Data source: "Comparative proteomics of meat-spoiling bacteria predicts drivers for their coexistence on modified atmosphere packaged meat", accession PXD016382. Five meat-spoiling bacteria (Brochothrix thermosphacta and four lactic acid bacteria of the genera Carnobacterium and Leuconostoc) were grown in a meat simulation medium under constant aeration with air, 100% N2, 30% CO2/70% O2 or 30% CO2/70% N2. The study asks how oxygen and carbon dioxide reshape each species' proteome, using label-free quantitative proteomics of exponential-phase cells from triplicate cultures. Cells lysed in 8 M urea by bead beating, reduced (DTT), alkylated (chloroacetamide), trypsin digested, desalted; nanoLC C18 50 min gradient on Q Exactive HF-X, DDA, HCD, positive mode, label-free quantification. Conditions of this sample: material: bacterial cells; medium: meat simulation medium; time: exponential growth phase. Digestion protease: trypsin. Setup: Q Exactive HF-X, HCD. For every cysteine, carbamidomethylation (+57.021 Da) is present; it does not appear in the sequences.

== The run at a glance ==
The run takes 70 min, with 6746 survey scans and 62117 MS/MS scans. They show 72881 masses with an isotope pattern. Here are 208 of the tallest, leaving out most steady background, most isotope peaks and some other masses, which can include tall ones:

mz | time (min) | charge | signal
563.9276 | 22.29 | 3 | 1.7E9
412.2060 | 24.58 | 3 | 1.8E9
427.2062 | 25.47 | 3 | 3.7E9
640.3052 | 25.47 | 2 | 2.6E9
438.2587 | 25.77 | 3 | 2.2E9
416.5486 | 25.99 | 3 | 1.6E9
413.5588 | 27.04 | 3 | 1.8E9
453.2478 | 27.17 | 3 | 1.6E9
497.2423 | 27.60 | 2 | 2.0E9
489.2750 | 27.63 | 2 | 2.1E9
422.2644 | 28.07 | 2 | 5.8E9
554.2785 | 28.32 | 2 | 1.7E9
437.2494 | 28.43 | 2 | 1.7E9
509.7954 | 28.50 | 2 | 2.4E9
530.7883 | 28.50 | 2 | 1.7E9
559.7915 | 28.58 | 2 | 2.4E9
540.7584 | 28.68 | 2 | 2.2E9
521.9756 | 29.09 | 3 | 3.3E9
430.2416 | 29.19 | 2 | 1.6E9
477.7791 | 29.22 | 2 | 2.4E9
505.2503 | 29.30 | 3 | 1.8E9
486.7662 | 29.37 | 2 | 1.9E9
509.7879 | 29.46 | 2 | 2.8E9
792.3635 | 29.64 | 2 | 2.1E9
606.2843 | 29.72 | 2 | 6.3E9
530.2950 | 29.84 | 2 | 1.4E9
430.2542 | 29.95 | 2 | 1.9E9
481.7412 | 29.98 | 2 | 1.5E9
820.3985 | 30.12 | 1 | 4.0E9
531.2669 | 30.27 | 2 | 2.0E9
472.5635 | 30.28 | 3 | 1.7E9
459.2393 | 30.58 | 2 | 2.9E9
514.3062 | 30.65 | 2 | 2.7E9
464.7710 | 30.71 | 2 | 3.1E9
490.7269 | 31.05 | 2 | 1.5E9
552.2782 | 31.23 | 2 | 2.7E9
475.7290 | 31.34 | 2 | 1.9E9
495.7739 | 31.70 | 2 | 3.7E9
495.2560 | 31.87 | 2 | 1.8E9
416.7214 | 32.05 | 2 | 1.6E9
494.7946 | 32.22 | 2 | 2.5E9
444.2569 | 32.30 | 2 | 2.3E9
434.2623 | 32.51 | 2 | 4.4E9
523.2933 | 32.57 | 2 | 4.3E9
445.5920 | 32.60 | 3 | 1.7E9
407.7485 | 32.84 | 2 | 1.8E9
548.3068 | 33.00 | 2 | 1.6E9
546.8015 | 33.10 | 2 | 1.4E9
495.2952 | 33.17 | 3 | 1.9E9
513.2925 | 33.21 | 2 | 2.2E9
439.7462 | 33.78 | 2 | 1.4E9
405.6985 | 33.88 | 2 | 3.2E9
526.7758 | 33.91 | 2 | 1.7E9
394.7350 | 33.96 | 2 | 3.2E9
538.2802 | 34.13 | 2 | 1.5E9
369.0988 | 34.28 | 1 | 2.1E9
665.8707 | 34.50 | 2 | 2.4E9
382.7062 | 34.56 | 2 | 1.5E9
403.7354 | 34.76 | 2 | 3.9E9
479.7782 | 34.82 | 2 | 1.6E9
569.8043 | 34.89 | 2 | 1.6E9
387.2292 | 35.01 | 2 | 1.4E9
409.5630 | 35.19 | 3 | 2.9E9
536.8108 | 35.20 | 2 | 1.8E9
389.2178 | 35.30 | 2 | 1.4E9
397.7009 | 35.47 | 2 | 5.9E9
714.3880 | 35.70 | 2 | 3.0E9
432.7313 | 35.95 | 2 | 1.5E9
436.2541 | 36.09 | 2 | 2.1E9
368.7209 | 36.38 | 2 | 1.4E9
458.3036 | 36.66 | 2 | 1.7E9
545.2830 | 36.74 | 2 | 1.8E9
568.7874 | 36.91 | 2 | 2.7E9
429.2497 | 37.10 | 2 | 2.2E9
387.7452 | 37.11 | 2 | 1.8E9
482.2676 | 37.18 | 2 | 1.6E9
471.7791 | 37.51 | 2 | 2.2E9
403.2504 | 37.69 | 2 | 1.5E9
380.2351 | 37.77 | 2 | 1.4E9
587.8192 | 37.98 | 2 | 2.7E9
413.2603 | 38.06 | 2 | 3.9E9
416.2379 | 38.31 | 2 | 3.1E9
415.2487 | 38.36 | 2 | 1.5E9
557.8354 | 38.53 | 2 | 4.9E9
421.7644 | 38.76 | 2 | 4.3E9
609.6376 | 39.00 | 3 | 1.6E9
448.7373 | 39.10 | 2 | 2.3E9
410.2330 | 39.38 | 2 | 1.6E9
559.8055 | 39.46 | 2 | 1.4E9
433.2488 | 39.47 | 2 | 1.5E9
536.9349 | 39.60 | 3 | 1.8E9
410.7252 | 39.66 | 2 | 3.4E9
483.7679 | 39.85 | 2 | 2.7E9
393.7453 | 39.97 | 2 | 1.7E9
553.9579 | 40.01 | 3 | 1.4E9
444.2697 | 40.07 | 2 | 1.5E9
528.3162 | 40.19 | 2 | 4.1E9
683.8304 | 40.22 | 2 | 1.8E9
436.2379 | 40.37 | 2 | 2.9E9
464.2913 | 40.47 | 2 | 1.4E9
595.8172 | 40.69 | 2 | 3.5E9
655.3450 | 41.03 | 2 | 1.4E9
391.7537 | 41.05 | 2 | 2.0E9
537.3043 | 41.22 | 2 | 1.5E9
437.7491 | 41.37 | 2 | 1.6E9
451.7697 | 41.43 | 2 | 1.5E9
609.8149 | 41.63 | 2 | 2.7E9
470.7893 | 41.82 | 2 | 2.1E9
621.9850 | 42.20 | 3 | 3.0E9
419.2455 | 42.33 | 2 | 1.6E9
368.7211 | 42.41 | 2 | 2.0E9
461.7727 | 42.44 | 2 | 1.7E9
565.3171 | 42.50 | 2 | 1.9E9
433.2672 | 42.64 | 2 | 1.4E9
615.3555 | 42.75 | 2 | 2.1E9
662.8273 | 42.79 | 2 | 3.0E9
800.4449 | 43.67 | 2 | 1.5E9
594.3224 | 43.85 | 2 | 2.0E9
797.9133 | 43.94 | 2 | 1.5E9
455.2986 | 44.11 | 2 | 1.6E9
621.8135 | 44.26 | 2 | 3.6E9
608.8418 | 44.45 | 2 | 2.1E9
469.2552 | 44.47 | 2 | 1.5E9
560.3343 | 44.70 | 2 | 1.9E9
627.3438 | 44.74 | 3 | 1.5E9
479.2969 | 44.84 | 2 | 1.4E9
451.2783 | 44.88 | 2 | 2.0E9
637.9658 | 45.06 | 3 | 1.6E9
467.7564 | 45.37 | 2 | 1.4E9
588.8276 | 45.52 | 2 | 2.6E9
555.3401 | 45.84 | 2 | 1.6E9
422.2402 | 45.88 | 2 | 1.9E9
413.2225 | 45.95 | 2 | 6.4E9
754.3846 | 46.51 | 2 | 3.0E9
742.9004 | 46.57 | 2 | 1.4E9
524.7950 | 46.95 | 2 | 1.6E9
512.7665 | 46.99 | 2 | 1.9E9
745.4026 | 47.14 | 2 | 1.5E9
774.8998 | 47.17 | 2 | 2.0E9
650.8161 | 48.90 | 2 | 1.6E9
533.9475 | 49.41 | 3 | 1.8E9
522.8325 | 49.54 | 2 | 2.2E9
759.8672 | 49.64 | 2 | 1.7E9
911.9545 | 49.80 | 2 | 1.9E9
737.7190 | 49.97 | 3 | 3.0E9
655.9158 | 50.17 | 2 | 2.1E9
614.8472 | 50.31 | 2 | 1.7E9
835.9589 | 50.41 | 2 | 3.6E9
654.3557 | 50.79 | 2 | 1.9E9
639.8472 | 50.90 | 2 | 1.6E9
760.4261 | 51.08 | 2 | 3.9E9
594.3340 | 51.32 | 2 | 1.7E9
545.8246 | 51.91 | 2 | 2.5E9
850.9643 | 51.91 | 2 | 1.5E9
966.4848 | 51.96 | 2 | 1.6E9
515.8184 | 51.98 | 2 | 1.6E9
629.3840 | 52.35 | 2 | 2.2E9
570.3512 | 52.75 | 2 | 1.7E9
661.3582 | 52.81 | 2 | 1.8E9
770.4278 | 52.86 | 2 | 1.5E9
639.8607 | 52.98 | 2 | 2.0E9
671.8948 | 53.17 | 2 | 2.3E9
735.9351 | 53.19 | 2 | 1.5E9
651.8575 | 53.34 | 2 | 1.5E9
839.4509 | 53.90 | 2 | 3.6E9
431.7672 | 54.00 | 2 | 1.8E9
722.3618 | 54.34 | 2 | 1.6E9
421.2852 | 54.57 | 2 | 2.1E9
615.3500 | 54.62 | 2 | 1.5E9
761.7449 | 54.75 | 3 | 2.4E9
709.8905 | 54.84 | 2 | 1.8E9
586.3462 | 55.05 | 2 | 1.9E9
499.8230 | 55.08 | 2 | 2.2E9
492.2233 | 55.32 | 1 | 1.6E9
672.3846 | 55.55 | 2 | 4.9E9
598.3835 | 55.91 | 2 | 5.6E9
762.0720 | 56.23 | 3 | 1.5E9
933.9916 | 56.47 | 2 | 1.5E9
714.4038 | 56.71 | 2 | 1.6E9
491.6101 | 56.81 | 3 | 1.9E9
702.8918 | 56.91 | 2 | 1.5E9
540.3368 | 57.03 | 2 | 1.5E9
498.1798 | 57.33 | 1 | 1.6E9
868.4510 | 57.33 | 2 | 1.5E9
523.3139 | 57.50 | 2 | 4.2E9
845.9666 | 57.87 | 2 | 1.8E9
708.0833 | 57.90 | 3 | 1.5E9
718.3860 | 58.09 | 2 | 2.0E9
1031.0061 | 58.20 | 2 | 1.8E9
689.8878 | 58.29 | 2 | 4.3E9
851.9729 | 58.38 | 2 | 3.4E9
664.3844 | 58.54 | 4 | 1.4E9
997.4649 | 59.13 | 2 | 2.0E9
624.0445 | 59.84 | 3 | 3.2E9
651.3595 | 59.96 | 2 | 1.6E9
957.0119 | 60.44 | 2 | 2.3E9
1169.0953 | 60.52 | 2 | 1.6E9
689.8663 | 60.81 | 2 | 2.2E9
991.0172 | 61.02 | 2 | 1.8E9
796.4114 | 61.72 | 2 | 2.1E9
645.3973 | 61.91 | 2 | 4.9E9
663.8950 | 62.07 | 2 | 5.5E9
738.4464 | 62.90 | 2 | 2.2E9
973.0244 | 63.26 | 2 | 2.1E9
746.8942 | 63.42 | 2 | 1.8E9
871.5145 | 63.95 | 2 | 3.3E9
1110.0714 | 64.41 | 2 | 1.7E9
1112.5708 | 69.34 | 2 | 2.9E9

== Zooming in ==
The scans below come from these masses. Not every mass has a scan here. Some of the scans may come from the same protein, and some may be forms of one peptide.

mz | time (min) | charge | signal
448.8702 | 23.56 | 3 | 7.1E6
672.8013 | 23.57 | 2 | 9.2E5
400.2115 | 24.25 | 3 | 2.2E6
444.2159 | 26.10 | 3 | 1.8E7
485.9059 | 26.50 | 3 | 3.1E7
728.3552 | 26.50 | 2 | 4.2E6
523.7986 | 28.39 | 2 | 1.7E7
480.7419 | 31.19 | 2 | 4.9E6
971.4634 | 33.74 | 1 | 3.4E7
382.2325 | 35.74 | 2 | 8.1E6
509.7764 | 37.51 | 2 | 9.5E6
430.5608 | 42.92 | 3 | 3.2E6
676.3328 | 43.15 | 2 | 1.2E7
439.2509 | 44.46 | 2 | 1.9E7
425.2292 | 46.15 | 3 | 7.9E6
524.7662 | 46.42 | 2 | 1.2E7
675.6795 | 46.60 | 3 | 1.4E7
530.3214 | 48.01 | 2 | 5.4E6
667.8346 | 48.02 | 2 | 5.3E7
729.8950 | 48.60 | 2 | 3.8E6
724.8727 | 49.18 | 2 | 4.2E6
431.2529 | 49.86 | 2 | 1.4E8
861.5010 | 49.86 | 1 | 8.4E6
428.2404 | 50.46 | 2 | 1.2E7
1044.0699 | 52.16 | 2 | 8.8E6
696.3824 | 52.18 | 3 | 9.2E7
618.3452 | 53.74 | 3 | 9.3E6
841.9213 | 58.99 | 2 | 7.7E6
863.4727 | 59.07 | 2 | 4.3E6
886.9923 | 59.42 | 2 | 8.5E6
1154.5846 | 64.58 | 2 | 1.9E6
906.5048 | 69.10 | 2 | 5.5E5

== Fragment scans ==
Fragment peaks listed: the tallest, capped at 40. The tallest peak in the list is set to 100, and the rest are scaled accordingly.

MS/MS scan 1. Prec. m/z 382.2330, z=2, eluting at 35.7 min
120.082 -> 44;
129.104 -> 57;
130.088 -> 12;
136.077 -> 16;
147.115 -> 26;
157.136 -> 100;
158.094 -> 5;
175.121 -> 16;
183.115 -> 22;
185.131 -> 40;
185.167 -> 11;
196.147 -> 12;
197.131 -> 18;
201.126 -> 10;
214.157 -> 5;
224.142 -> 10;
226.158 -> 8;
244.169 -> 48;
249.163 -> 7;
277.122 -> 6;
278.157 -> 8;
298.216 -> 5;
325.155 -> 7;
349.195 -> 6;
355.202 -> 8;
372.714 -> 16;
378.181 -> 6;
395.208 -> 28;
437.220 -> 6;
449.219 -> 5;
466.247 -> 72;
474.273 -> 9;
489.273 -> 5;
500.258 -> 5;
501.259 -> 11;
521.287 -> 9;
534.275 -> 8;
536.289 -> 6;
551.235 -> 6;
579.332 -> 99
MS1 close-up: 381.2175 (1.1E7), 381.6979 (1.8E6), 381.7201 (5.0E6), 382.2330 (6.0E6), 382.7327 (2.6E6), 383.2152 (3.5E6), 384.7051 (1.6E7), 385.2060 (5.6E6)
Best candidate: AIIAGYR
Confidence in the match: 95%
Source protein: DNA mismatch repair protein MutL (mutL, A0A7Z8CXD0)
Interpreted peaks:
175.121: y(1)+
395.208: y(3)+
466.247: y(4)+
579.332: y(5)+
185.131: b(2)+
298.216: b(3)+
158.094: y(1)-NH3+
378.181: y(3)-NH3+
449.219: y(4)-NH3+
157.136: a(2)+
136.077: immonium Y

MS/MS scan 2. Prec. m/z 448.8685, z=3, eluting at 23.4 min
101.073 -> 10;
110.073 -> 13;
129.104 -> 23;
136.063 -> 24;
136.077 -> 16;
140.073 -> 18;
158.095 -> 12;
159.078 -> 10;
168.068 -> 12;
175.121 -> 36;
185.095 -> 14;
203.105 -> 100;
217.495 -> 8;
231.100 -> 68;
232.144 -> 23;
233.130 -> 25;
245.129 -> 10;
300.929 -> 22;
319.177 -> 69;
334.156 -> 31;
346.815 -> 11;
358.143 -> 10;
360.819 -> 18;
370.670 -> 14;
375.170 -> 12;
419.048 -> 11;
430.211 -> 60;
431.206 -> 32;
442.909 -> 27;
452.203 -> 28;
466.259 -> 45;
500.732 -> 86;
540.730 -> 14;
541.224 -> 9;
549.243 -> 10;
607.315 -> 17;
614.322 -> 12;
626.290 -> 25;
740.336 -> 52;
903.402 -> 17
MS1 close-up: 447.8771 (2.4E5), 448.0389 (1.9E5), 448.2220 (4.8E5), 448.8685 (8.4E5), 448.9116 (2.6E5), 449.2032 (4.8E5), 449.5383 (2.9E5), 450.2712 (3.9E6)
Best candidate: TENPYNCPHGR
Confidence in the match: 99%
Source protein: DNA mismatch repair protein MutL (mutL, A0A7Z8CXD0)
Interpreted peaks:
175.121: y(1)+
232.144: y(2)+
466.259: y(4)+
626.290: y(5)+
740.336: y(6)+
370.670: y(6)++
903.402: y(7)+
452.203: y(7)++
500.732: y(8)++
334.156: y(8)+++
231.100: b(2)+
158.095: y(1)-NH3+
549.243: y(9)-NH3++
203.105: a(2)+
375.170: internal-NPY
110.073: immonium H
136.077: immonium Y

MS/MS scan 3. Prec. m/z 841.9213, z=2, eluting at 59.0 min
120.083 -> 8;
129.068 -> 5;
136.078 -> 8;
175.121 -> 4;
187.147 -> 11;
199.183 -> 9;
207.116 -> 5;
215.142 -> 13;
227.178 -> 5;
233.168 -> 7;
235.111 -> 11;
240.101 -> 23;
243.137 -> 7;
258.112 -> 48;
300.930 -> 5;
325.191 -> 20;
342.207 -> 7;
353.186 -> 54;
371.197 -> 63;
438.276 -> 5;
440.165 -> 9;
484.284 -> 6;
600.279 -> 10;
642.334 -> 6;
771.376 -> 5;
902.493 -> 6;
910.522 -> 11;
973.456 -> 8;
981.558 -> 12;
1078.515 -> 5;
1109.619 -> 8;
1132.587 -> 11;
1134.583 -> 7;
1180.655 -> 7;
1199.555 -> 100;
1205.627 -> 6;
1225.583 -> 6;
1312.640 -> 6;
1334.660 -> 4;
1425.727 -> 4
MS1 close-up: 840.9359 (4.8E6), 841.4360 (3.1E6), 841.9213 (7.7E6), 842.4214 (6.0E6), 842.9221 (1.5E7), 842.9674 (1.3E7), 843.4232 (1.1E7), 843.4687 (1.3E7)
Best candidate: EQLIPEAMENFSFK
Confidence in the match: 90%
Source protein: DNA mismatch repair protein MutL (mutL, A0A7Z8CXD0)
Interpreted peaks:
642.334: y(5)+
771.376: y(6)+
973.456: y(8)+
1199.555: y(10)+
600.279: y(10)++
1312.640: y(11)+
1425.727: y(12)+
258.112: b(2)+
371.197: b(3)+
484.284: b(4)+
240.101: b(2)-H2O+
353.186: b(3)-H2O+
199.183: internal-LI-CO
207.116: internal-FS-CO
227.178: internal-LI
235.111: internal-FS
120.083: immonium F

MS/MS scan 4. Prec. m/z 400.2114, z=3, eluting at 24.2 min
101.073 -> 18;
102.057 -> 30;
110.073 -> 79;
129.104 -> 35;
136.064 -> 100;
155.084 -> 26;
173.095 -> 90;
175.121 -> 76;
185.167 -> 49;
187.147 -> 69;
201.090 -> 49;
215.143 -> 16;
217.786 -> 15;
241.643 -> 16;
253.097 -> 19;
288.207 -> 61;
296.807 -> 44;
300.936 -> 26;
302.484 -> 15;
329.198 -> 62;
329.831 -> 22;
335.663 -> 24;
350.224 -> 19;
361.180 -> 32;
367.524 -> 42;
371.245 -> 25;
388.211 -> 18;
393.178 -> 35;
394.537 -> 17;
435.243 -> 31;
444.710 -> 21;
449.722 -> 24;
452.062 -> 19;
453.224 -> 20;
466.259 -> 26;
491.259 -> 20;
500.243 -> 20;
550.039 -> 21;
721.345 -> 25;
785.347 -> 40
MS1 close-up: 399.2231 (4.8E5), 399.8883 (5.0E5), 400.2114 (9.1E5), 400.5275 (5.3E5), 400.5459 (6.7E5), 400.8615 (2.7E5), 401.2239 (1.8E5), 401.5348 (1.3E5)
Best candidate: LVHDGNQM(ox)LR
Confidence in the match: 90%
Source protein: DNA mismatch repair protein MutL (mutL, A0A7Z8CXD0)
Interpreted peaks:
175.121: y(1)+
288.207: y(2)+
435.243: y(3)+
350.224: b(3)+
185.167: a(2)+
110.073: immonium H

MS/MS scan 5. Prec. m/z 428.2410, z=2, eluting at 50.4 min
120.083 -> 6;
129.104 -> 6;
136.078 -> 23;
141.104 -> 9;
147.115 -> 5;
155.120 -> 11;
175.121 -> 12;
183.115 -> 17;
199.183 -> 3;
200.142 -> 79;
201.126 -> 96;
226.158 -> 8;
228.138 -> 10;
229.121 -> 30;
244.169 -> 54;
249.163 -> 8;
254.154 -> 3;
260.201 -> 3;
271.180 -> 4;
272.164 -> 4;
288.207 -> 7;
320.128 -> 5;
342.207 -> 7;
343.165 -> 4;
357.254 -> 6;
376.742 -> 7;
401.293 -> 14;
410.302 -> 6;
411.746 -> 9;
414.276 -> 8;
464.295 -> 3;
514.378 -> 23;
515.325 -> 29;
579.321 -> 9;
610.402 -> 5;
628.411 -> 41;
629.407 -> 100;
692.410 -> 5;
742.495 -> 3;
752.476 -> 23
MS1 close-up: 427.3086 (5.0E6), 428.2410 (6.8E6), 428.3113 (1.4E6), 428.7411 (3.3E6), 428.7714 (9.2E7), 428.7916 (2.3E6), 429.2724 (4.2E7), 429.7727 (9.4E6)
Best candidate: YLDGFLK
Confidence in the match: 90%
Source protein: ABC transporter (CKN69_08435, A0A7Z8CY07)
Interpreted peaks:
147.115: y(1)+
260.201: y(2)+
464.295: y(4)+
579.321: y(5)+
692.410: y(6)+
129.104: y(1)-H2O+
249.163: a(2)+
120.083: immonium F
136.078: immonium Y

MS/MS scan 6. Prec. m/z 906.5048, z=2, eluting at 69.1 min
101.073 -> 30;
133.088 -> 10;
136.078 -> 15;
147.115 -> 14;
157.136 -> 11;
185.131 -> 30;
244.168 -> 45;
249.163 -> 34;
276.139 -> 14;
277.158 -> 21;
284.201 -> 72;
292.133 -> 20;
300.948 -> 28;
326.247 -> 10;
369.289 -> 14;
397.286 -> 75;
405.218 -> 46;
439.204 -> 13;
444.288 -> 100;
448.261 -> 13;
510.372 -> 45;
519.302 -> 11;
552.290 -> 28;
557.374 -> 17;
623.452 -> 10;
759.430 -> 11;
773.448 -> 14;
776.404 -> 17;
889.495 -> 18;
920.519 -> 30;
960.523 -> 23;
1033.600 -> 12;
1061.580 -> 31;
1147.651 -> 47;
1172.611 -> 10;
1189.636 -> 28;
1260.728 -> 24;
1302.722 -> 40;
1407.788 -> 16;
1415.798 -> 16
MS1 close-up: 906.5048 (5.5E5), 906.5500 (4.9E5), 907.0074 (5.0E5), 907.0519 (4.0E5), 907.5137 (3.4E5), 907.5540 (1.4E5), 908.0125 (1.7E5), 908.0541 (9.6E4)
Best candidate: IYQFINLFTDIPSLK
Confidence in the match: 90%
Source protein: ABC transporter (CKN69_08435, A0A7Z8CY07)
Interpreted peaks:
147.115: y(1)+
444.288: y(4)+
557.374: y(5)+
773.448: y(7)+
920.519: y(8)+
1033.600: y(9)+
1147.651: y(10)+
1260.728: y(11)+
1407.788: y(12)+
277.158: b(2)+
405.218: b(3)+
552.290: b(4)+
759.430: y(13)-H2O++
249.163: a(2)+
276.139: internal-QF
292.133: internal-YQ
439.204: internal-YQF
101.073: immonium Q
136.078: immonium Y
Probably co-isolated: AIVLILQTALEQAGFPK/2 at m/z 906.55, with b(2)+ 185.131, y(2)+ 244.168, b(3)+ 284.201, b(4)+ 397.286, y(4)+ 448.261, b(5)+ 510.372, y(5)+ 519.302, b(6)+ 623.452, y(7)+ 776.404, y(8)+ 889.495, y(9)+ 960.523, y(10)+ 1061.580, y(11)+ 1189.636, y(12)+ 1302.722, y(13)+ 1415.798

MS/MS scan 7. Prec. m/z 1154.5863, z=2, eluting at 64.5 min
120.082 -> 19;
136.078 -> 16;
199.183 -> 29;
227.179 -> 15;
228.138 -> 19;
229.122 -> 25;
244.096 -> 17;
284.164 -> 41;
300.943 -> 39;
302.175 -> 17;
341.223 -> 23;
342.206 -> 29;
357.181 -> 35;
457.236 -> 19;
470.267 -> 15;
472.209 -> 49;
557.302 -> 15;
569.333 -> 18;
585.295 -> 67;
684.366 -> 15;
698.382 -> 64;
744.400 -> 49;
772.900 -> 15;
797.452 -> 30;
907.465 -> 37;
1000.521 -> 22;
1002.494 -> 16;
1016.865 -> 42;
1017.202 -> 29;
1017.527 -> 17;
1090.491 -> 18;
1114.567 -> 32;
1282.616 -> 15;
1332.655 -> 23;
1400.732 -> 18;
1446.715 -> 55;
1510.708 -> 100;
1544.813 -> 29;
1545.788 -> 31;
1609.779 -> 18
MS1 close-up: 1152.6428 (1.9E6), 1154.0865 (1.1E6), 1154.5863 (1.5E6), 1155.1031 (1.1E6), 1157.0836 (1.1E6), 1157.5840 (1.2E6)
Best candidate: DLQDLLVPMM(ox)LDYPNSDAIK at M+1
Confidence in the match: 85%
Source protein: DNA mismatch repair protein MutL (mutL, A0A7Z8CXD0)
Interpreted peaks:
744.400: y(7)+
907.465: y(8)+
1282.616: y(11)+
1510.708: y(13)+
1609.779: y(14)+
229.122: b(2)+
357.181: b(3)+
472.209: b(4)+
585.295: b(5)+
698.382: b(6)+
797.452: b(7)+
1446.715: y(13)-CH4SO+
1545.788: y(14)-CH4SO+
557.302: a(5)+
199.183: internal-LL-CO
227.179: internal-LL
244.096: internal-QD
342.206: internal-DLL
470.267: internal-LQDL
136.078: immonium Y

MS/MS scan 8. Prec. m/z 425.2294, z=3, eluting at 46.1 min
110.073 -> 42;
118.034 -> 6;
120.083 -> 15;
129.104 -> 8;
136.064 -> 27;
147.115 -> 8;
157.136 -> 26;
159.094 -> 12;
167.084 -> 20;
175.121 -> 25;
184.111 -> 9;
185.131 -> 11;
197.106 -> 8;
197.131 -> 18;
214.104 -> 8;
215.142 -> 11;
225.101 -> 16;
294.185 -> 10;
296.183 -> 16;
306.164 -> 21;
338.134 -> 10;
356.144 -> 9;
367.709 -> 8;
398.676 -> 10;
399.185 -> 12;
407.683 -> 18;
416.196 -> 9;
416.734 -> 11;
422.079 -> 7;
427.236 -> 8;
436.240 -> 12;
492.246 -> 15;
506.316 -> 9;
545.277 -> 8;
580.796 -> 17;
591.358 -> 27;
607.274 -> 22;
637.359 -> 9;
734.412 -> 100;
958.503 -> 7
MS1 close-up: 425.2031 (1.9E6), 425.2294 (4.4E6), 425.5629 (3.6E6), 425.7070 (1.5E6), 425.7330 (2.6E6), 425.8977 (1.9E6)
Best candidate: LAMSHPMIAFR
Confidence in the match: 99%
Source protein: DNA mismatch repair protein MutL (mutL, A0A7Z8CXD0)
Interpreted peaks:
175.121: y(1)+
506.316: y(4)+
637.359: y(5)+
734.412: y(6)+
367.709: y(6)++
436.240: y(7)++
958.503: y(8)+
545.277: y(9)++
580.796: y(10)++
185.131: b(2)+
157.136: a(2)+
197.106: internal-SH-CO
225.101: internal-SH
338.134: internal-MSH-H2O
356.144: internal-MSH
110.073: immonium H
120.083: immonium F

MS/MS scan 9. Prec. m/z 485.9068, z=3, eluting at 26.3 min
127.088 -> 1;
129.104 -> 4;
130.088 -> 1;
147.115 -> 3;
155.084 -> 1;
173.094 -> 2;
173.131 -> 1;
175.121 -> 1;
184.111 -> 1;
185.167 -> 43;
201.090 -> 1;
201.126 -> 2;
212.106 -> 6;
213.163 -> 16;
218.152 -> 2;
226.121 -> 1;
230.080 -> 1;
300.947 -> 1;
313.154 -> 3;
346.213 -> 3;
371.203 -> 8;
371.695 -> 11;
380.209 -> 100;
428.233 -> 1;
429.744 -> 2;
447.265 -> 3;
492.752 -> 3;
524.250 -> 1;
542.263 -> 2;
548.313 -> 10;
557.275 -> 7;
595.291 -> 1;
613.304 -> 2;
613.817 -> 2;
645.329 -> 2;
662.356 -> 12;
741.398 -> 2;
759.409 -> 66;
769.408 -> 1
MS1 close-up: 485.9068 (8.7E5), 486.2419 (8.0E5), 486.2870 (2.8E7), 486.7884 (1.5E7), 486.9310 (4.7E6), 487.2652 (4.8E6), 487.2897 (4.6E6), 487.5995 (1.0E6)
Best candidate: GGDIEEERPNPSR
Confidence in the match: 90%
Source protein: DNA mismatch repair protein MutL (mutL, A0A7Z8CXD0)
Interpreted peaks:
175.121: y(1)+
428.233: y(7)++
492.752: y(8)++
557.275: y(9)++
613.817: y(10)++
230.080: b(3)+

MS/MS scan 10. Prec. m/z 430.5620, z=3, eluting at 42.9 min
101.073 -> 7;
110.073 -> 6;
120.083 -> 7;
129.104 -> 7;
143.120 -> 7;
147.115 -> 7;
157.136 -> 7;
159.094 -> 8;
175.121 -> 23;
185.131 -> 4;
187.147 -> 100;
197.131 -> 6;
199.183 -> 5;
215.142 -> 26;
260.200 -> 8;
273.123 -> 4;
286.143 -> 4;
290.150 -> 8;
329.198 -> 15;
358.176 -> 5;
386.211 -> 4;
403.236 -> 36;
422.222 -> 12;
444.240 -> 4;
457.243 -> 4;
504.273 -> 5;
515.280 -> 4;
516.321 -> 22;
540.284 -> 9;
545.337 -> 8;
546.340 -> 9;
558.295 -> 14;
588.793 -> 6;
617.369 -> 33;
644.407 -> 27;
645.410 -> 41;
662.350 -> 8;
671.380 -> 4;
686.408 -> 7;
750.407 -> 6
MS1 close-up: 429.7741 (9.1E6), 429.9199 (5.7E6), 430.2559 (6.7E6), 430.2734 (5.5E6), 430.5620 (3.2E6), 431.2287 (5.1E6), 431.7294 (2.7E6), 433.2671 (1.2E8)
Compared with scan 8, this peptide measures about 16.00 Da heavier. Shared peaks include that scan's b(2)+ and y(1)+. Shifted by that mass, divided by the ion's charge: that scan's y(6)+ to 750.407, y(7)++ to 444.240, y(10)++ to 588.793.
Best candidate: LAMSHPM(ox)IAFR
Confidence in the match: 90%
Source protein: DNA mismatch repair protein MutL (mutL, A0A7Z8CXD0)
Interpreted peaks:
175.121: y(1)+
750.407: y(6)+
444.240: y(7)++
588.793: y(10)++
185.131: b(2)+
686.408: y(6)-CH4SO+
157.136: a(2)+
110.073: immonium H
120.083: immonium F
Probably co-isolated: NKDVTITLIDR/3 at m/z 429.92, with y(2)+ 290.150, b(3)+ 358.176, y(3)+ 403.236, b(4)+ 457.243, y(4)+ 516.321, b(5)+ 558.295, y(5)+ 617.369, b(6)+ 671.380

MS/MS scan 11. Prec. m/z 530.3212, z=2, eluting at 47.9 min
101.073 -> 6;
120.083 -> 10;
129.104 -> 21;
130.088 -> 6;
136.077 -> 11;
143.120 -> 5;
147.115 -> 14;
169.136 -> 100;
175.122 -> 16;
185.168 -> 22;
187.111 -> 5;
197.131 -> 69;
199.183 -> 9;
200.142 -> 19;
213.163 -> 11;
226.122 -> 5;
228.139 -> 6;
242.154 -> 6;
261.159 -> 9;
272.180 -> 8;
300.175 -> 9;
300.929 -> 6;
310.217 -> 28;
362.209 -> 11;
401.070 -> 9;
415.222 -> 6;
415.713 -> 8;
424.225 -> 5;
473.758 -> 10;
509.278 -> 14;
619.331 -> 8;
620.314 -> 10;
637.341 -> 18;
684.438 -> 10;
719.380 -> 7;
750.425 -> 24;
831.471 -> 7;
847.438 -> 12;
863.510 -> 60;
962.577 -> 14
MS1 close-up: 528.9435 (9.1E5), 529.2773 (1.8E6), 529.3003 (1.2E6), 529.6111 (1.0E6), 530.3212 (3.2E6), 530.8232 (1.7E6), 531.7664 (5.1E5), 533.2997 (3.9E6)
Best candidate: PVLIQFTNK
Confidence in the match: 99%
Source protein: DNA mismatch repair protein MutL (mutL, A0A7Z8CXD0)
Interpreted peaks:
147.115: y(1)+
261.159: y(2)+
362.209: y(3)+
509.278: y(4)+
637.341: y(5)+
750.425: y(6)+
863.510: y(7)+
962.577: y(8)+
197.131: b(2)+
310.217: b(3)+
129.104: y(1)-H2O+
130.088: y(1)-NH3+
619.331: y(5)-H2O+
620.314: y(5)-NH3+
169.136: a(2)+
185.168: internal-VL-CO
213.163: internal-VL
242.154: internal-IQ
101.073: immonium Q
120.083: immonium F

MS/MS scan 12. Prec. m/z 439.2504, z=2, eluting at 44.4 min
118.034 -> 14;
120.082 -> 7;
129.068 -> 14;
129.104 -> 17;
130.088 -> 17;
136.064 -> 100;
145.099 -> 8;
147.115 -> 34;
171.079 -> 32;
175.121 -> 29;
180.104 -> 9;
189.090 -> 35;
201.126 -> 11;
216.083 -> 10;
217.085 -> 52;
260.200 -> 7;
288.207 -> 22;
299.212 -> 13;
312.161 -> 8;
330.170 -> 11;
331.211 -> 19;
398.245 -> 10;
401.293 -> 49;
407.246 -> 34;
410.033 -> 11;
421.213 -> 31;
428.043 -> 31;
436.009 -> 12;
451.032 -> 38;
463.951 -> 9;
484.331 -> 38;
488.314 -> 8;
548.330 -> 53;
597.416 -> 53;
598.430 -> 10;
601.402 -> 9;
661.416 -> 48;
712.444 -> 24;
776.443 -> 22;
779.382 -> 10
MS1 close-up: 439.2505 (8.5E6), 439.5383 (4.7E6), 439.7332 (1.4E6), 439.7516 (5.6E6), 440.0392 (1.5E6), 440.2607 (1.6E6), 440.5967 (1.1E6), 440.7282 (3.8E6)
Best candidate: TDLM(ox)ILR
Confidence in the match: 99%
Source protein: Transcription antitermination protein NusB (nusB, A0A2R8A1N0)
Interpreted peaks:
175.121: y(1)+
288.207: y(2)+
401.293: y(3)+
548.330: y(4)+
661.416: y(5)+
331.211: y(5)++
776.443: y(6)+
217.085: b(2)+
330.170: b(3)+
484.331: y(4)-CH4SO+
597.416: y(5)-CH4SO+
299.212: y(5)-CH4SO++
712.444: y(6)-CH4SO+
312.161: b(3)-H2O+
189.090: a(2)+

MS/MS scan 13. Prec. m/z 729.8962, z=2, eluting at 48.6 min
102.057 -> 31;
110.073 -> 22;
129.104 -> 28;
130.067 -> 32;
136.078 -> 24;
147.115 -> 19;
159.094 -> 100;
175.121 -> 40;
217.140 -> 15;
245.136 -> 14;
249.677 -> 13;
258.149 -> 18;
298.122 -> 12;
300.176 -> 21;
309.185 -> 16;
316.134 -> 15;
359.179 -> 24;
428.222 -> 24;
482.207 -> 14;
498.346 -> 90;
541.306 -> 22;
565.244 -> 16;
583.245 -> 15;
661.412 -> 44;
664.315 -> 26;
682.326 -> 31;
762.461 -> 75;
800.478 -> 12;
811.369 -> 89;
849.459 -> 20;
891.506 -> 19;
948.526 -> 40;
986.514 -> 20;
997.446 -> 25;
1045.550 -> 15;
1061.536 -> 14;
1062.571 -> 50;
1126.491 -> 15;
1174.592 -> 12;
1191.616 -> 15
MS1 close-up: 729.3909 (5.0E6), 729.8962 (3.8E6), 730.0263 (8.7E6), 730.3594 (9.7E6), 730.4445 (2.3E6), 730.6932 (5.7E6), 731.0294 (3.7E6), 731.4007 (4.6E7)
Best candidate: LMNLHAFNLEQK at M+1
Confidence in the match: 40%
Other possibilities: KQKQQHYIEEK - 25%
The fragments do not clearly separate these candidates.
Source protein: Mga helix-turn-helix domain-containing protein (CKN69_06380, A0A2R8A2X8), if the peptide is right
Interpreted peaks for the leading candidate:
147.115: y(1)+
849.459: y(7)+
986.514: y(8)+
245.136: b(2)+
359.179: b(3)+
129.104: y(1)-H2O+
258.149: y(2)-NH3+
541.306: y(9)-H2O++
217.140: a(2)+
102.057: immonium E
110.073: immonium H
Probably co-isolated: HSQETVEWENGETYPLIR/3 at m/z 730.03, with y(1)+ 175.121, b(4)+ 482.207, y(4)+ 498.346, y(5)+ 661.412, b(6)+ 682.326, y(6)+ 762.461, b(7)+ 811.369, y(7)+ 891.506, y(8)+ 948.526, b(8)+ 997.446, y(9)+ 1062.571, b(9)+ 1126.491, y(10)+ 1191.616

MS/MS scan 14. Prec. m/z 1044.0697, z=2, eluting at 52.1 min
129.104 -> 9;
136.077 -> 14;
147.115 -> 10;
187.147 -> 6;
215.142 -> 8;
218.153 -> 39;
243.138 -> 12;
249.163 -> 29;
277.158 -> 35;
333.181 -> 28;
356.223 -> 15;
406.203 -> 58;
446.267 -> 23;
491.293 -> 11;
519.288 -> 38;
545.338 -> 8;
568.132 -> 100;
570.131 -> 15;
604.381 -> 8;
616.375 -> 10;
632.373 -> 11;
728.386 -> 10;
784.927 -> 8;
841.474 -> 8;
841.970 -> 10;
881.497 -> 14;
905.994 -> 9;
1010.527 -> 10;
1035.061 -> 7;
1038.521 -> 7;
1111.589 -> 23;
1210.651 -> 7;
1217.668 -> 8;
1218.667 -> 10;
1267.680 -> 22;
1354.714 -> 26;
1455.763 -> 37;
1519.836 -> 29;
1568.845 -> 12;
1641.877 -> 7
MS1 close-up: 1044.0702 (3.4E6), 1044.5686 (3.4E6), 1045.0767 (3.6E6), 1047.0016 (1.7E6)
Best candidate: YLELLTSGVTEHQAVIDAK
Confidence in the match: 99%
Source protein: Transcription antitermination protein NusB (nusB, A0A2R8A1N0)
Interpreted peaks:
147.115: y(1)+
218.153: y(2)+
333.181: y(3)+
446.267: y(4)+
545.338: y(5)+
616.375: y(6)+
881.497: y(8)+
1111.589: y(10)+
1210.651: y(11)+
1267.680: y(12)+
1354.714: y(13)+
1455.763: y(14)+
728.386: y(14)++
1568.845: y(15)+
784.927: y(15)++
841.474: y(16)++
905.994: y(17)++
277.158: b(2)+
406.203: b(3)+
519.288: b(4)+
632.373: b(5)+
1641.877: b(15)+
129.104: y(1)-H2O+
249.163: a(2)+
491.293: a(4)+
604.381: a(5)+
1035.061: p-H2O++
187.147: internal-LT-CO
215.142: internal-LT
243.138: internal-LE
356.223: internal-LEL
136.077: immonium Y
841.970: y(16)++ M+1

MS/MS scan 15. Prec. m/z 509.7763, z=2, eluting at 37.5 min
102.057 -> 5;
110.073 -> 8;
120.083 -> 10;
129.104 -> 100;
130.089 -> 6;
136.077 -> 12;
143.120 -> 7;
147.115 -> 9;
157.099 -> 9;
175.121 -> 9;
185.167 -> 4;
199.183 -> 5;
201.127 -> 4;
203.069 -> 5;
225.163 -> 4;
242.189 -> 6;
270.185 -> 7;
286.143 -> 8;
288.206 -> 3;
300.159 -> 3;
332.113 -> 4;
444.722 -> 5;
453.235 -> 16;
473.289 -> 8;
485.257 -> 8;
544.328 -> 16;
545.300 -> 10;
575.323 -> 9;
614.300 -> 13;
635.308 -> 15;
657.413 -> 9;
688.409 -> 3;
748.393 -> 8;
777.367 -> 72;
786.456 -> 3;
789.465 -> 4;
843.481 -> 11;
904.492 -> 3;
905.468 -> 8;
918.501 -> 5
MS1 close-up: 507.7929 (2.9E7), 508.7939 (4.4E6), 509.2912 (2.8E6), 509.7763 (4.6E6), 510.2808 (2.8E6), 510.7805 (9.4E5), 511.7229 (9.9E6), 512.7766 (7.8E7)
Best candidate: IKYEYFR
Confidence in the match: 90%
Source protein: DNA mismatch repair protein MutL (mutL, A0A7Z8CXD0)
Interpreted peaks:
175.121: y(1)+
485.257: y(3)+
614.300: y(4)+
777.367: y(5)+
905.468: y(6)+
453.235: y(6)++
242.189: b(2)+
444.722: y(6)-NH3++
225.163: b(2)-NH3+
102.057: immonium E
120.083: immonium F
136.077: immonium Y

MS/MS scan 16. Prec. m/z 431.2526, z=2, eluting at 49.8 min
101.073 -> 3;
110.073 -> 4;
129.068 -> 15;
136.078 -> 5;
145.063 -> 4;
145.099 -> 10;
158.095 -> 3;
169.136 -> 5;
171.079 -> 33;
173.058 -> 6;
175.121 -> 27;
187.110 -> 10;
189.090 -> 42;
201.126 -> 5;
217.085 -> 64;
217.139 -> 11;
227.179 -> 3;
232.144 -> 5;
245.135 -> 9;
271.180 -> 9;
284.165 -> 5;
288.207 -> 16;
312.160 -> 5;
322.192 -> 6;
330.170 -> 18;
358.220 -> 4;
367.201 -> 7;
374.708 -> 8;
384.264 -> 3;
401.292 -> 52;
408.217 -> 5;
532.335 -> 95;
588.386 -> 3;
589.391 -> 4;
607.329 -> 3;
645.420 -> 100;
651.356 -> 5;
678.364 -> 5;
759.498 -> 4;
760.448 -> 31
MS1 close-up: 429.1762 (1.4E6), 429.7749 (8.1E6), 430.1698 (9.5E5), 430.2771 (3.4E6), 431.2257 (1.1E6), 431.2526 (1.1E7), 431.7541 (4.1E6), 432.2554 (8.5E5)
Compared with scan 12, the neutral mass is about 16.00 Da lighter. Shared peaks include that scan's b(2)+, b(3)+, y(1)+, y(2)+ and y(3)+. Shifted by that mass: that scan's y(4)+ to 532.335, y(5)+ to 645.420, y(6)+ to 760.448.
Best candidate: TDLMILR
Confidence in the match: 99%
Source protein: Transcription antitermination protein NusB (nusB, A0A2R8A1N0)
Interpreted peaks:
175.121: y(1)+
288.207: y(2)+
401.292: y(3)+
532.335: y(4)+
645.420: y(5)+
760.448: y(6)+
217.085: b(2)+
330.170: b(3)+
158.095: y(1)-NH3+
271.180: y(2)-NH3+
384.264: y(3)-NH3+
312.160: b(3)-H2O+
189.090: a(2)+
217.139: internal-LM-CO
227.179: internal-IL
245.135: internal-LM
358.220: internal-LMI

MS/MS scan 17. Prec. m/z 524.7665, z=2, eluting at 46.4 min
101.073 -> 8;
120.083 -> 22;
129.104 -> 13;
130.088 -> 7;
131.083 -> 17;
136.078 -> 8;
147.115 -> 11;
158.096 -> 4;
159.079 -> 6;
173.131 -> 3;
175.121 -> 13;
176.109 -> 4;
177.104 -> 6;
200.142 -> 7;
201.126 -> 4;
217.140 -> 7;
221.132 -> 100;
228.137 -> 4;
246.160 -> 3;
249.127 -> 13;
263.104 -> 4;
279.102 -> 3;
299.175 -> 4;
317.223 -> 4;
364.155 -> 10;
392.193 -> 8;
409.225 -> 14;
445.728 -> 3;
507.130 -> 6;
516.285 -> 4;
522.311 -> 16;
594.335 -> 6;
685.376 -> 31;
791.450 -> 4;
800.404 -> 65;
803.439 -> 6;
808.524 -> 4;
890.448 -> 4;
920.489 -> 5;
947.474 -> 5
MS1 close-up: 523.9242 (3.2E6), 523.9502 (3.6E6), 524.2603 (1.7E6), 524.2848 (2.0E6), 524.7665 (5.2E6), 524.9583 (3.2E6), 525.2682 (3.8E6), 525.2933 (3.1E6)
Best candidate: TFDYLYAR
Confidence in the match: 99%
Source protein: ABC transporter (CKN69_08435, A0A7Z8CY07)
Interpreted peaks:
175.121: y(1)+
246.160: y(2)+
409.225: y(3)+
522.311: y(4)+
685.376: y(5)+
800.404: y(6)+
947.474: y(7)+
249.127: b(2)+
364.155: b(3)+
158.096: y(1)-NH3+
221.132: a(2)+
263.104: internal-FD
279.102: internal-DY
120.083: immonium F
136.078: immonium Y

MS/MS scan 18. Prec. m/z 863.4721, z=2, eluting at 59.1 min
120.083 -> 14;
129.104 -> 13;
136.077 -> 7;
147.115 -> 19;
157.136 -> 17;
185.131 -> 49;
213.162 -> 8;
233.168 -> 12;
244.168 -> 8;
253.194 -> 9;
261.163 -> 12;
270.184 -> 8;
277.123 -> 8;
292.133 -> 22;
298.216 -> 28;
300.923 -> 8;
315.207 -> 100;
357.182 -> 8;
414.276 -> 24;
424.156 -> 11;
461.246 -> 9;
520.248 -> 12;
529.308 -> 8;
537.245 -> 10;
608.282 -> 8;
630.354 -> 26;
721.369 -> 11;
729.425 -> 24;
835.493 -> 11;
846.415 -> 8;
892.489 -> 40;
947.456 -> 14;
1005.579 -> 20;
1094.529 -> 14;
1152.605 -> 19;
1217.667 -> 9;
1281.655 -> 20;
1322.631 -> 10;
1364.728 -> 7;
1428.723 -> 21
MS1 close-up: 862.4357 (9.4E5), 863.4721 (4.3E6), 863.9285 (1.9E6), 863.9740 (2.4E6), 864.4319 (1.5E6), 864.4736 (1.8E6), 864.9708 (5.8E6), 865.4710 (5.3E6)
Best candidate: IAIFEM(ox)LYVTDVPAK
Confidence in the match: 99%
Source protein: Transcription antitermination protein NusB (nusB, A0A2R8A1N0)
Interpreted peaks:
147.115: y(1)+
315.207: y(3)+
414.276: y(4)+
529.308: y(5)+
630.354: y(6)+
729.425: y(7)+
892.489: y(8)+
1005.579: y(9)+
1152.605: y(10)+
1281.655: y(11)+
1428.723: y(12)+
185.131: b(2)+
298.216: b(3)+
721.369: b(6)+
129.104: y(1)-H2O+
1364.728: y(12)-CH4SO+
157.136: a(2)+
233.168: internal-IF-CO
261.163: internal-IF
277.123: internal-FE
424.156: internal-FEM(ox)
461.246: internal-AIFE
537.245: internal-IFEM(ox)
120.083: immonium F
136.077: immonium Y

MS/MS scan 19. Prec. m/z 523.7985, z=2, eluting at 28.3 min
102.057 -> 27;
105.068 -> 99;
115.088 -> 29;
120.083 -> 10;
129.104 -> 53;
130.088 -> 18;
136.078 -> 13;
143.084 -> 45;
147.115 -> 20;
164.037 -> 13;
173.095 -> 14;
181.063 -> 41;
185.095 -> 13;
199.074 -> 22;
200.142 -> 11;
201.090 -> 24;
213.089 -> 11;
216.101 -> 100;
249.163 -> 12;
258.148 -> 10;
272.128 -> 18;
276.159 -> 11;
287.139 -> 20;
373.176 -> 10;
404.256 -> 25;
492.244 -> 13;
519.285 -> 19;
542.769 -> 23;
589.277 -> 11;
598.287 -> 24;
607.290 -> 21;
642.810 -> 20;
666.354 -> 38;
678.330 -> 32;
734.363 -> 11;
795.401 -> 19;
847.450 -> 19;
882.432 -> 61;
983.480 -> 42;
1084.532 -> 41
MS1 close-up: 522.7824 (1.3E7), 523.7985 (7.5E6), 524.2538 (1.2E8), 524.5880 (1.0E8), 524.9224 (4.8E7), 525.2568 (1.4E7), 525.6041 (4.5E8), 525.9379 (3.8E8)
Best candidate: AKIEELSEK
Confidence in the match: 90%
Source protein: DNA mismatch repair protein MutL (mutL, A0A7Z8CXD0)
Interpreted peaks:
147.115: y(1)+
276.159: y(2)+
734.363: y(6)+
847.450: y(7)+
200.142: b(2)+
129.104: y(1)-H2O+
130.088: y(1)-NH3+
258.148: y(2)-H2O+
102.057: immonium E
Probably co-isolated: SQAAETTSEFDKEK/3 at m/z 524.25, with b(2)+ 216.101, b(3)+ 287.139, y(3)+ 404.256, y(4)+ 519.285, y(5)+ 666.354, y(6)+ 795.401, y(7)+ 882.432, y(8)+ 983.480, y(9)+ 1084.532

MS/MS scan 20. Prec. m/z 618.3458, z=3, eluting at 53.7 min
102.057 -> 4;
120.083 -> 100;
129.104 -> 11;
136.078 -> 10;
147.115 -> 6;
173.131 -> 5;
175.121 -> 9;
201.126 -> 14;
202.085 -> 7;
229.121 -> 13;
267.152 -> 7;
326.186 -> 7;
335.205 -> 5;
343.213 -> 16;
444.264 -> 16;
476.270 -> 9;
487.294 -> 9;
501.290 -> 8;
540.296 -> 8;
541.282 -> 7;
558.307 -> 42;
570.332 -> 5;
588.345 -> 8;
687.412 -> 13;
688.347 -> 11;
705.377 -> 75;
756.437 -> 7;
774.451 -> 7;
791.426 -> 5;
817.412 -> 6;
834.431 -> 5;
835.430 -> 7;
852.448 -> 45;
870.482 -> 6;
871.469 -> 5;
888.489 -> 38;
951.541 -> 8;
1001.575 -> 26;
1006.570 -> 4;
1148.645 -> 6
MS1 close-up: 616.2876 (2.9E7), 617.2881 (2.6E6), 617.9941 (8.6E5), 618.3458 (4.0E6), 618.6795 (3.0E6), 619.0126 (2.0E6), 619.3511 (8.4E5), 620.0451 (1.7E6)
Best candidate: KGTSITVSNLFFNTPAR
Confidence in the match: 99%
Source protein: DNA mismatch repair protein MutL (mutL, A0A7Z8CXD0)
Interpreted peaks:
175.121: y(1)+
343.213: y(3)+
444.264: y(4)+
558.307: y(5)+
705.377: y(6)+
852.448: y(7)+
540.296: y(9)++
487.294: b(5)+
588.345: b(6)+
687.412: b(7)+
774.451: b(8)+
888.489: b(9)+
1001.575: b(10)+
501.290: b(10)++
1148.645: b(11)+
326.186: y(3)-NH3+
541.282: y(5)-NH3+
688.347: y(6)-NH3+
834.431: y(7)-H2O+
570.332: b(6)-H2O+
335.205: b(7)-H2O++
756.437: b(8)-H2O+
870.482: b(9)-H2O+
871.469: b(9)-NH3+
173.131: internal-SI-CO
201.126: internal-SI
202.085: internal-SN
120.083: immonium F

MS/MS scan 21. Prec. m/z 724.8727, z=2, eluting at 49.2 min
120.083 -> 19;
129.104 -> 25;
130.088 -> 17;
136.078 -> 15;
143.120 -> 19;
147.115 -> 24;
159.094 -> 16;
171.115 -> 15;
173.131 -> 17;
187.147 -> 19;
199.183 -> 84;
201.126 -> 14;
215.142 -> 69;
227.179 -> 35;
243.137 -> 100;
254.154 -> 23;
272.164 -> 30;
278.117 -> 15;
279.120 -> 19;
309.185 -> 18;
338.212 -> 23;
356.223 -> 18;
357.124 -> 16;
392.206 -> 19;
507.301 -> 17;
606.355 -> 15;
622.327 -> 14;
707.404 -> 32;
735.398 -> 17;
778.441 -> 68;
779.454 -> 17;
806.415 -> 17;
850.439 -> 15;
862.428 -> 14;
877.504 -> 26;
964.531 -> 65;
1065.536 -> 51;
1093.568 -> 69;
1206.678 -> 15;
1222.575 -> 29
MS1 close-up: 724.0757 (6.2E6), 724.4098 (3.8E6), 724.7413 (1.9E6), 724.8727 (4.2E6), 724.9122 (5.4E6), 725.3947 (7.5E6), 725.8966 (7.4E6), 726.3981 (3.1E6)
Best candidate: LIENEDLDFNVK
Confidence in the match: 90%
Source protein: DNA mismatch repair protein MutL (mutL, A0A7Z8CXD0)
Interpreted peaks:
147.115: y(1)+
507.301: y(4)+
622.327: y(5)+
850.439: y(7)+
1222.575: y(10)+
227.179: b(2)+
356.223: b(3)+
129.104: y(1)-H2O+
130.088: y(1)-NH3+
338.212: b(3)-H2O+
199.183: a(2)+
120.083: immonium F

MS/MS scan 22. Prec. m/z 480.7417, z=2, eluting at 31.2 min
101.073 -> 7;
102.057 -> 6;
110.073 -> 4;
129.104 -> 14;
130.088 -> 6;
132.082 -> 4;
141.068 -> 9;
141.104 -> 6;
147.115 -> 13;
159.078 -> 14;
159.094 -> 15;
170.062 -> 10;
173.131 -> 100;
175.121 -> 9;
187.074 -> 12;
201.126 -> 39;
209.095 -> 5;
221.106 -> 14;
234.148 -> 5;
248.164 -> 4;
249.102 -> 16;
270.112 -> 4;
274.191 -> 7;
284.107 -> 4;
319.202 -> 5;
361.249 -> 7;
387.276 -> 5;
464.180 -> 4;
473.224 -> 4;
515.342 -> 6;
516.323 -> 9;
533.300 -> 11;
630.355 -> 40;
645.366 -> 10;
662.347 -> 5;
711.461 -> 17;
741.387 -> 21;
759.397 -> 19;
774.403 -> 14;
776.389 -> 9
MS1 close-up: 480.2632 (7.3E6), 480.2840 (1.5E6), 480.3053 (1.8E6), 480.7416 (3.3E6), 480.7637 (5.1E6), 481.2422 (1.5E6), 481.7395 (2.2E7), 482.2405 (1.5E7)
Best candidate: GEEEEIVR
Confidence in the match: 99%
Source protein: DNA mismatch repair protein MutL (mutL, A0A7Z8CXD0)
Interpreted peaks:
175.121: y(1)+
274.191: y(2)+
387.276: y(3)+
516.323: y(4)+
645.366: y(5)+
774.403: y(6)+
187.074: b(2)+
159.078: a(2)+
102.057: immonium E

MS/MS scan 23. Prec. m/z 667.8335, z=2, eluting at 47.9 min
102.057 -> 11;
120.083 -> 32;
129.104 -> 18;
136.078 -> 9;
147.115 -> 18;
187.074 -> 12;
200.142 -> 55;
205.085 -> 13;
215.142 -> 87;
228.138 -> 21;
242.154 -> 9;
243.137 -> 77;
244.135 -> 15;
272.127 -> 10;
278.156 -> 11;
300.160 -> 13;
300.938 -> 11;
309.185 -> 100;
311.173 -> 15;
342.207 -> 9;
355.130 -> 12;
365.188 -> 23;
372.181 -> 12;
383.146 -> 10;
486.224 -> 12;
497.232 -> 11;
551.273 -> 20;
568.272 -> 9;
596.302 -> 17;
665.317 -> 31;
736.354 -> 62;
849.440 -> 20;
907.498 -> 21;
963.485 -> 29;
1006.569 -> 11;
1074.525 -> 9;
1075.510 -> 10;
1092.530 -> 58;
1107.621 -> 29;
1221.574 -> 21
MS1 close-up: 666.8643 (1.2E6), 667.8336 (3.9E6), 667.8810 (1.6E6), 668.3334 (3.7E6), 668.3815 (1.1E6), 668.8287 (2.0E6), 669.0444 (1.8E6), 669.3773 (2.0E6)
Best candidate: IEENLANWSMK
Confidence in the match: 99%
Source protein: Transcription antitermination protein NusB (nusB, A0A2R8A1N0)
Interpreted peaks:
147.115: y(1)+
278.156: y(2)+
365.188: y(3)+
551.273: y(4)+
665.317: y(5)+
736.354: y(6)+
849.440: y(7)+
963.485: y(8)+
1092.530: y(9)+
1221.574: y(10)+
243.137: b(2)+
372.181: b(3)+
486.224: b(4)+
129.104: y(1)-H2O+
1074.525: y(9)-H2O+
1075.510: y(9)-NH3+
215.142: a(2)+
200.142: internal-NL-CO
228.138: internal-NL
102.057: immonium E

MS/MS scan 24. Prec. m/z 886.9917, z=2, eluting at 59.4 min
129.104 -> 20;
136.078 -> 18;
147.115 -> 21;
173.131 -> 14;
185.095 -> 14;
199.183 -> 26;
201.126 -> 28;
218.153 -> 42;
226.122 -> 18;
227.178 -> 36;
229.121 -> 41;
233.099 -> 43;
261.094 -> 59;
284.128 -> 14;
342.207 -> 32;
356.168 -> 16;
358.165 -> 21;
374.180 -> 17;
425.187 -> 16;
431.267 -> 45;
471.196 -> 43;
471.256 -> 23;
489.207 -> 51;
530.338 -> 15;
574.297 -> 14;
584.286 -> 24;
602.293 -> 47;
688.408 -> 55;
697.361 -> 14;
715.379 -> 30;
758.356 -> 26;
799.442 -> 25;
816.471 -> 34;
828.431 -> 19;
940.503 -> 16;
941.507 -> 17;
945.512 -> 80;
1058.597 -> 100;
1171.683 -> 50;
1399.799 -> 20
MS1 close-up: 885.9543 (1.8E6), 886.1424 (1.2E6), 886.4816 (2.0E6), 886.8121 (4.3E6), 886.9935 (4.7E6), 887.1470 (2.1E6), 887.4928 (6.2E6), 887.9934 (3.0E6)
Best candidate: EMIDLLLEQGTVNVAK
Confidence in the match: 99%
Source protein: DNA mismatch repair protein MutL (mutL, A0A7Z8CXD0)
Interpreted peaks:
147.115: y(1)+
218.153: y(2)+
431.267: y(4)+
530.338: y(5)+
688.408: y(7)+
816.471: y(8)+
945.512: y(9)+
1058.597: y(10)+
1171.683: y(11)+
1399.799: y(13)+
261.094: b(2)+
374.180: b(3)+
489.207: b(4)+
602.293: b(5)+
715.379: b(6)+
129.104: y(1)-H2O+
201.126: y(2)-NH3+
799.442: y(8)-NH3+
356.168: b(3)-H2O+
471.196: b(4)-H2O+
584.286: b(5)-H2O+
233.099: a(2)+
574.297: a(5)+
199.183: internal-LL-CO
227.178: internal-LL
229.121: internal-ID
342.207: internal-IDL

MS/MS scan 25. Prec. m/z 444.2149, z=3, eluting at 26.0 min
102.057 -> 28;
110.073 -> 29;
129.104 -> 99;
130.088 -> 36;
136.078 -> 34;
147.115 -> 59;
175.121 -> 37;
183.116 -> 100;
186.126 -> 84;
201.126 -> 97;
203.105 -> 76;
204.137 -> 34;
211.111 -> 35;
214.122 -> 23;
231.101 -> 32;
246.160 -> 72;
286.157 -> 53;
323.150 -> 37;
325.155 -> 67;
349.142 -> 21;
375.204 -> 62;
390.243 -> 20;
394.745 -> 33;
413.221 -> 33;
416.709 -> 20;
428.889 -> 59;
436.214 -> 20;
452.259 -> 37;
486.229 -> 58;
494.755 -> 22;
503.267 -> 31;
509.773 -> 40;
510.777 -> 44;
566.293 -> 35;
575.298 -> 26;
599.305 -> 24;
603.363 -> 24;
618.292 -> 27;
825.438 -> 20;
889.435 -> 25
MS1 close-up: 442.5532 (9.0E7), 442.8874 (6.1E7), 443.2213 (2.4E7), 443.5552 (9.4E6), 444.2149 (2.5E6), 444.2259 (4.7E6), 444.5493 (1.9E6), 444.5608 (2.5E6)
Best candidate: ANHYLNDQEAR
Confidence in the match: 99%
Source protein: DNA mismatch repair protein MutL (mutL, A0A7Z8CXD0)
Interpreted peaks:
175.121: y(1)+
246.160: y(2)+
375.204: y(3)+
503.267: y(4)+
618.292: y(5)+
323.150: b(3)+
599.305: b(5)+
102.057: immonium E
110.073: immonium H
136.078: immonium Y

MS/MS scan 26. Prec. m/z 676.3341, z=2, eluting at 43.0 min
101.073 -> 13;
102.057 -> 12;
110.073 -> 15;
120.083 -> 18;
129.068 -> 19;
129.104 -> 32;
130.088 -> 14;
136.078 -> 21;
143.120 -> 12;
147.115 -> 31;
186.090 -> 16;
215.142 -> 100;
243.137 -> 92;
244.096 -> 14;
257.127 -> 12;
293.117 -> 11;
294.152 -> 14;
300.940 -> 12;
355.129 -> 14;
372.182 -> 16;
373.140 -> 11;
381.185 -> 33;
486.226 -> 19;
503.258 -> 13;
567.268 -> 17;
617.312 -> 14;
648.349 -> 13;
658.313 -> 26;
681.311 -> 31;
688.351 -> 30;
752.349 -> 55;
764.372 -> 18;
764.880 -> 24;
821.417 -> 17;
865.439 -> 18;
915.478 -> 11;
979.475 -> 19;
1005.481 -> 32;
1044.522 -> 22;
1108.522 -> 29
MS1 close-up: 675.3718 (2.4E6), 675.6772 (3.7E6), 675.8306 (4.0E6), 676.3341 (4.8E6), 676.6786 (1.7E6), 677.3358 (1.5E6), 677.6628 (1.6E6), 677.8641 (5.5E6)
Best candidate: IEENLANWSM(ox)K at M+1
Confidence in the match: 99%
Source protein: Transcription antitermination protein NusB (nusB, A0A2R8A1N0)
Interpreted peaks:
147.115: y(1)+
294.152: y(2)+
381.185: y(3)+
567.268: y(4)+
681.311: y(5)+
752.349: y(6)+
865.439: y(7)+
979.475: y(8)+
1108.522: y(9)+
243.137: b(2)+
372.182: b(3)+
486.226: b(4)+
129.104: y(1)-H2O+
130.088: y(1)-NH3+
617.312: y(5)-CH4SO+
688.351: y(6)-CH4SO+
915.478: y(8)-CH4SO+
1044.522: y(9)-CH4SO+
215.142: a(2)+
186.090: internal-AN
244.096: internal-EN
355.129: internal-EEN-H2O
373.140: internal-EEN
102.057: immonium E

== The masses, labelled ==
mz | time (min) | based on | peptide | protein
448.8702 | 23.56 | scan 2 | TENPYNCPHGR | mutL
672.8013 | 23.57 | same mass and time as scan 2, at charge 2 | TENPYNCPHGR | mutL
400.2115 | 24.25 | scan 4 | LVHDGNQM(ox)LR | mutL
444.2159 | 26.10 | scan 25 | ANHYLNDQEAR | mutL
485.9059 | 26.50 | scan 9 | GGDIEEERPNPSR | mutL
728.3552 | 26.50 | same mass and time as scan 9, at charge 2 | GGDIEEERPNPSR | mutL
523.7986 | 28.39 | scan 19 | AKIEELSEK | mutL
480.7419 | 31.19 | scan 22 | GEEEEIVR | mutL
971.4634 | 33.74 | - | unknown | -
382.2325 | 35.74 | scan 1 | AIIAGYR | mutL
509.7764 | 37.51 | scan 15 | IKYEYFR | mutL
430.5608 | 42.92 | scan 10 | LAMSHPM(ox)IAFR | mutL
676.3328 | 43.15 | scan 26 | IEENLANWSM(ox)K at M+1 | nusB
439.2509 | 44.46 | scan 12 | TDLM(ox)ILR | nusB
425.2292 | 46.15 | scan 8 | LAMSHPMIAFR | mutL
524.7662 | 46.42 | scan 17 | TFDYLYAR | ABC transporter (A0A7Z8CY07)
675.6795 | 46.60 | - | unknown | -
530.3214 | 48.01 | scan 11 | PVLIQFTNK | mutL
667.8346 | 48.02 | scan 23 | IEENLANWSMK | nusB
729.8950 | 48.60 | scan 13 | LMNLHAFNLEQK at M+1 (only a guess) | Mga helix-turn-helix domain-containing protein (A0A2R8A2X8), if the peptide is right
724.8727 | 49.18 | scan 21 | LIENEDLDFNVK | mutL
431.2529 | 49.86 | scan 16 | TDLMILR | nusB
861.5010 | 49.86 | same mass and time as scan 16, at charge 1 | TDLMILR | nusB
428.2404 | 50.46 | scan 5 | YLDGFLK | ABC transporter (A0A7Z8CY07)
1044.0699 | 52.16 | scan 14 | YLELLTSGVTEHQAVIDAK | nusB
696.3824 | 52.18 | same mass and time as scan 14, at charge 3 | YLELLTSGVTEHQAVIDAK | nusB
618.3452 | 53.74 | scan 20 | KGTSITVSNLFFNTPAR | mutL
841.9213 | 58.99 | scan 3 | EQLIPEAMENFSFK | mutL
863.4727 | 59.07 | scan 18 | IAIFEM(ox)LYVTDVPAK | nusB
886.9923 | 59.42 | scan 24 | EMIDLLLEQGTVNVAK | mutL
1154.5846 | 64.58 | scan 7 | DLQDLLVPMM(ox)LDYPNSDAIK at M+1 | mutL
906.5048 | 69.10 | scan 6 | IYQFINLFTDIPSLK | ABC transporter (A0A7Z8CY07)

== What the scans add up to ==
- Scans 1, 2, 3, 4, 7, 8, 9, 10, 11, 15, 19, 20, 21, 22, 24 and 25: 15 peptides of DNA mismatch repair protein MutL (mutL, A0A7Z8CXD0). These scans cover residues 2-10, 127-156, 177-197, 222-233, 266-272, 328-341, 501-507, 516-535, 570-593, 610-620 and 629-648 of its 661 residues.
- Scans 5, 6 and 17: 3 peptides of ABC transporter (CKN69_08435, A0A7Z8CY07). These scans cover residues 232-246, 254-260 and 269-276 of its 410 residues.
- Scans 12, 14, 16, 18, 23 and 26: 4 peptides of Transcription antitermination protein NusB (nusB, A0A2R8A1N0). These scans cover residues 53-82 and 87-108 of its 143 residues.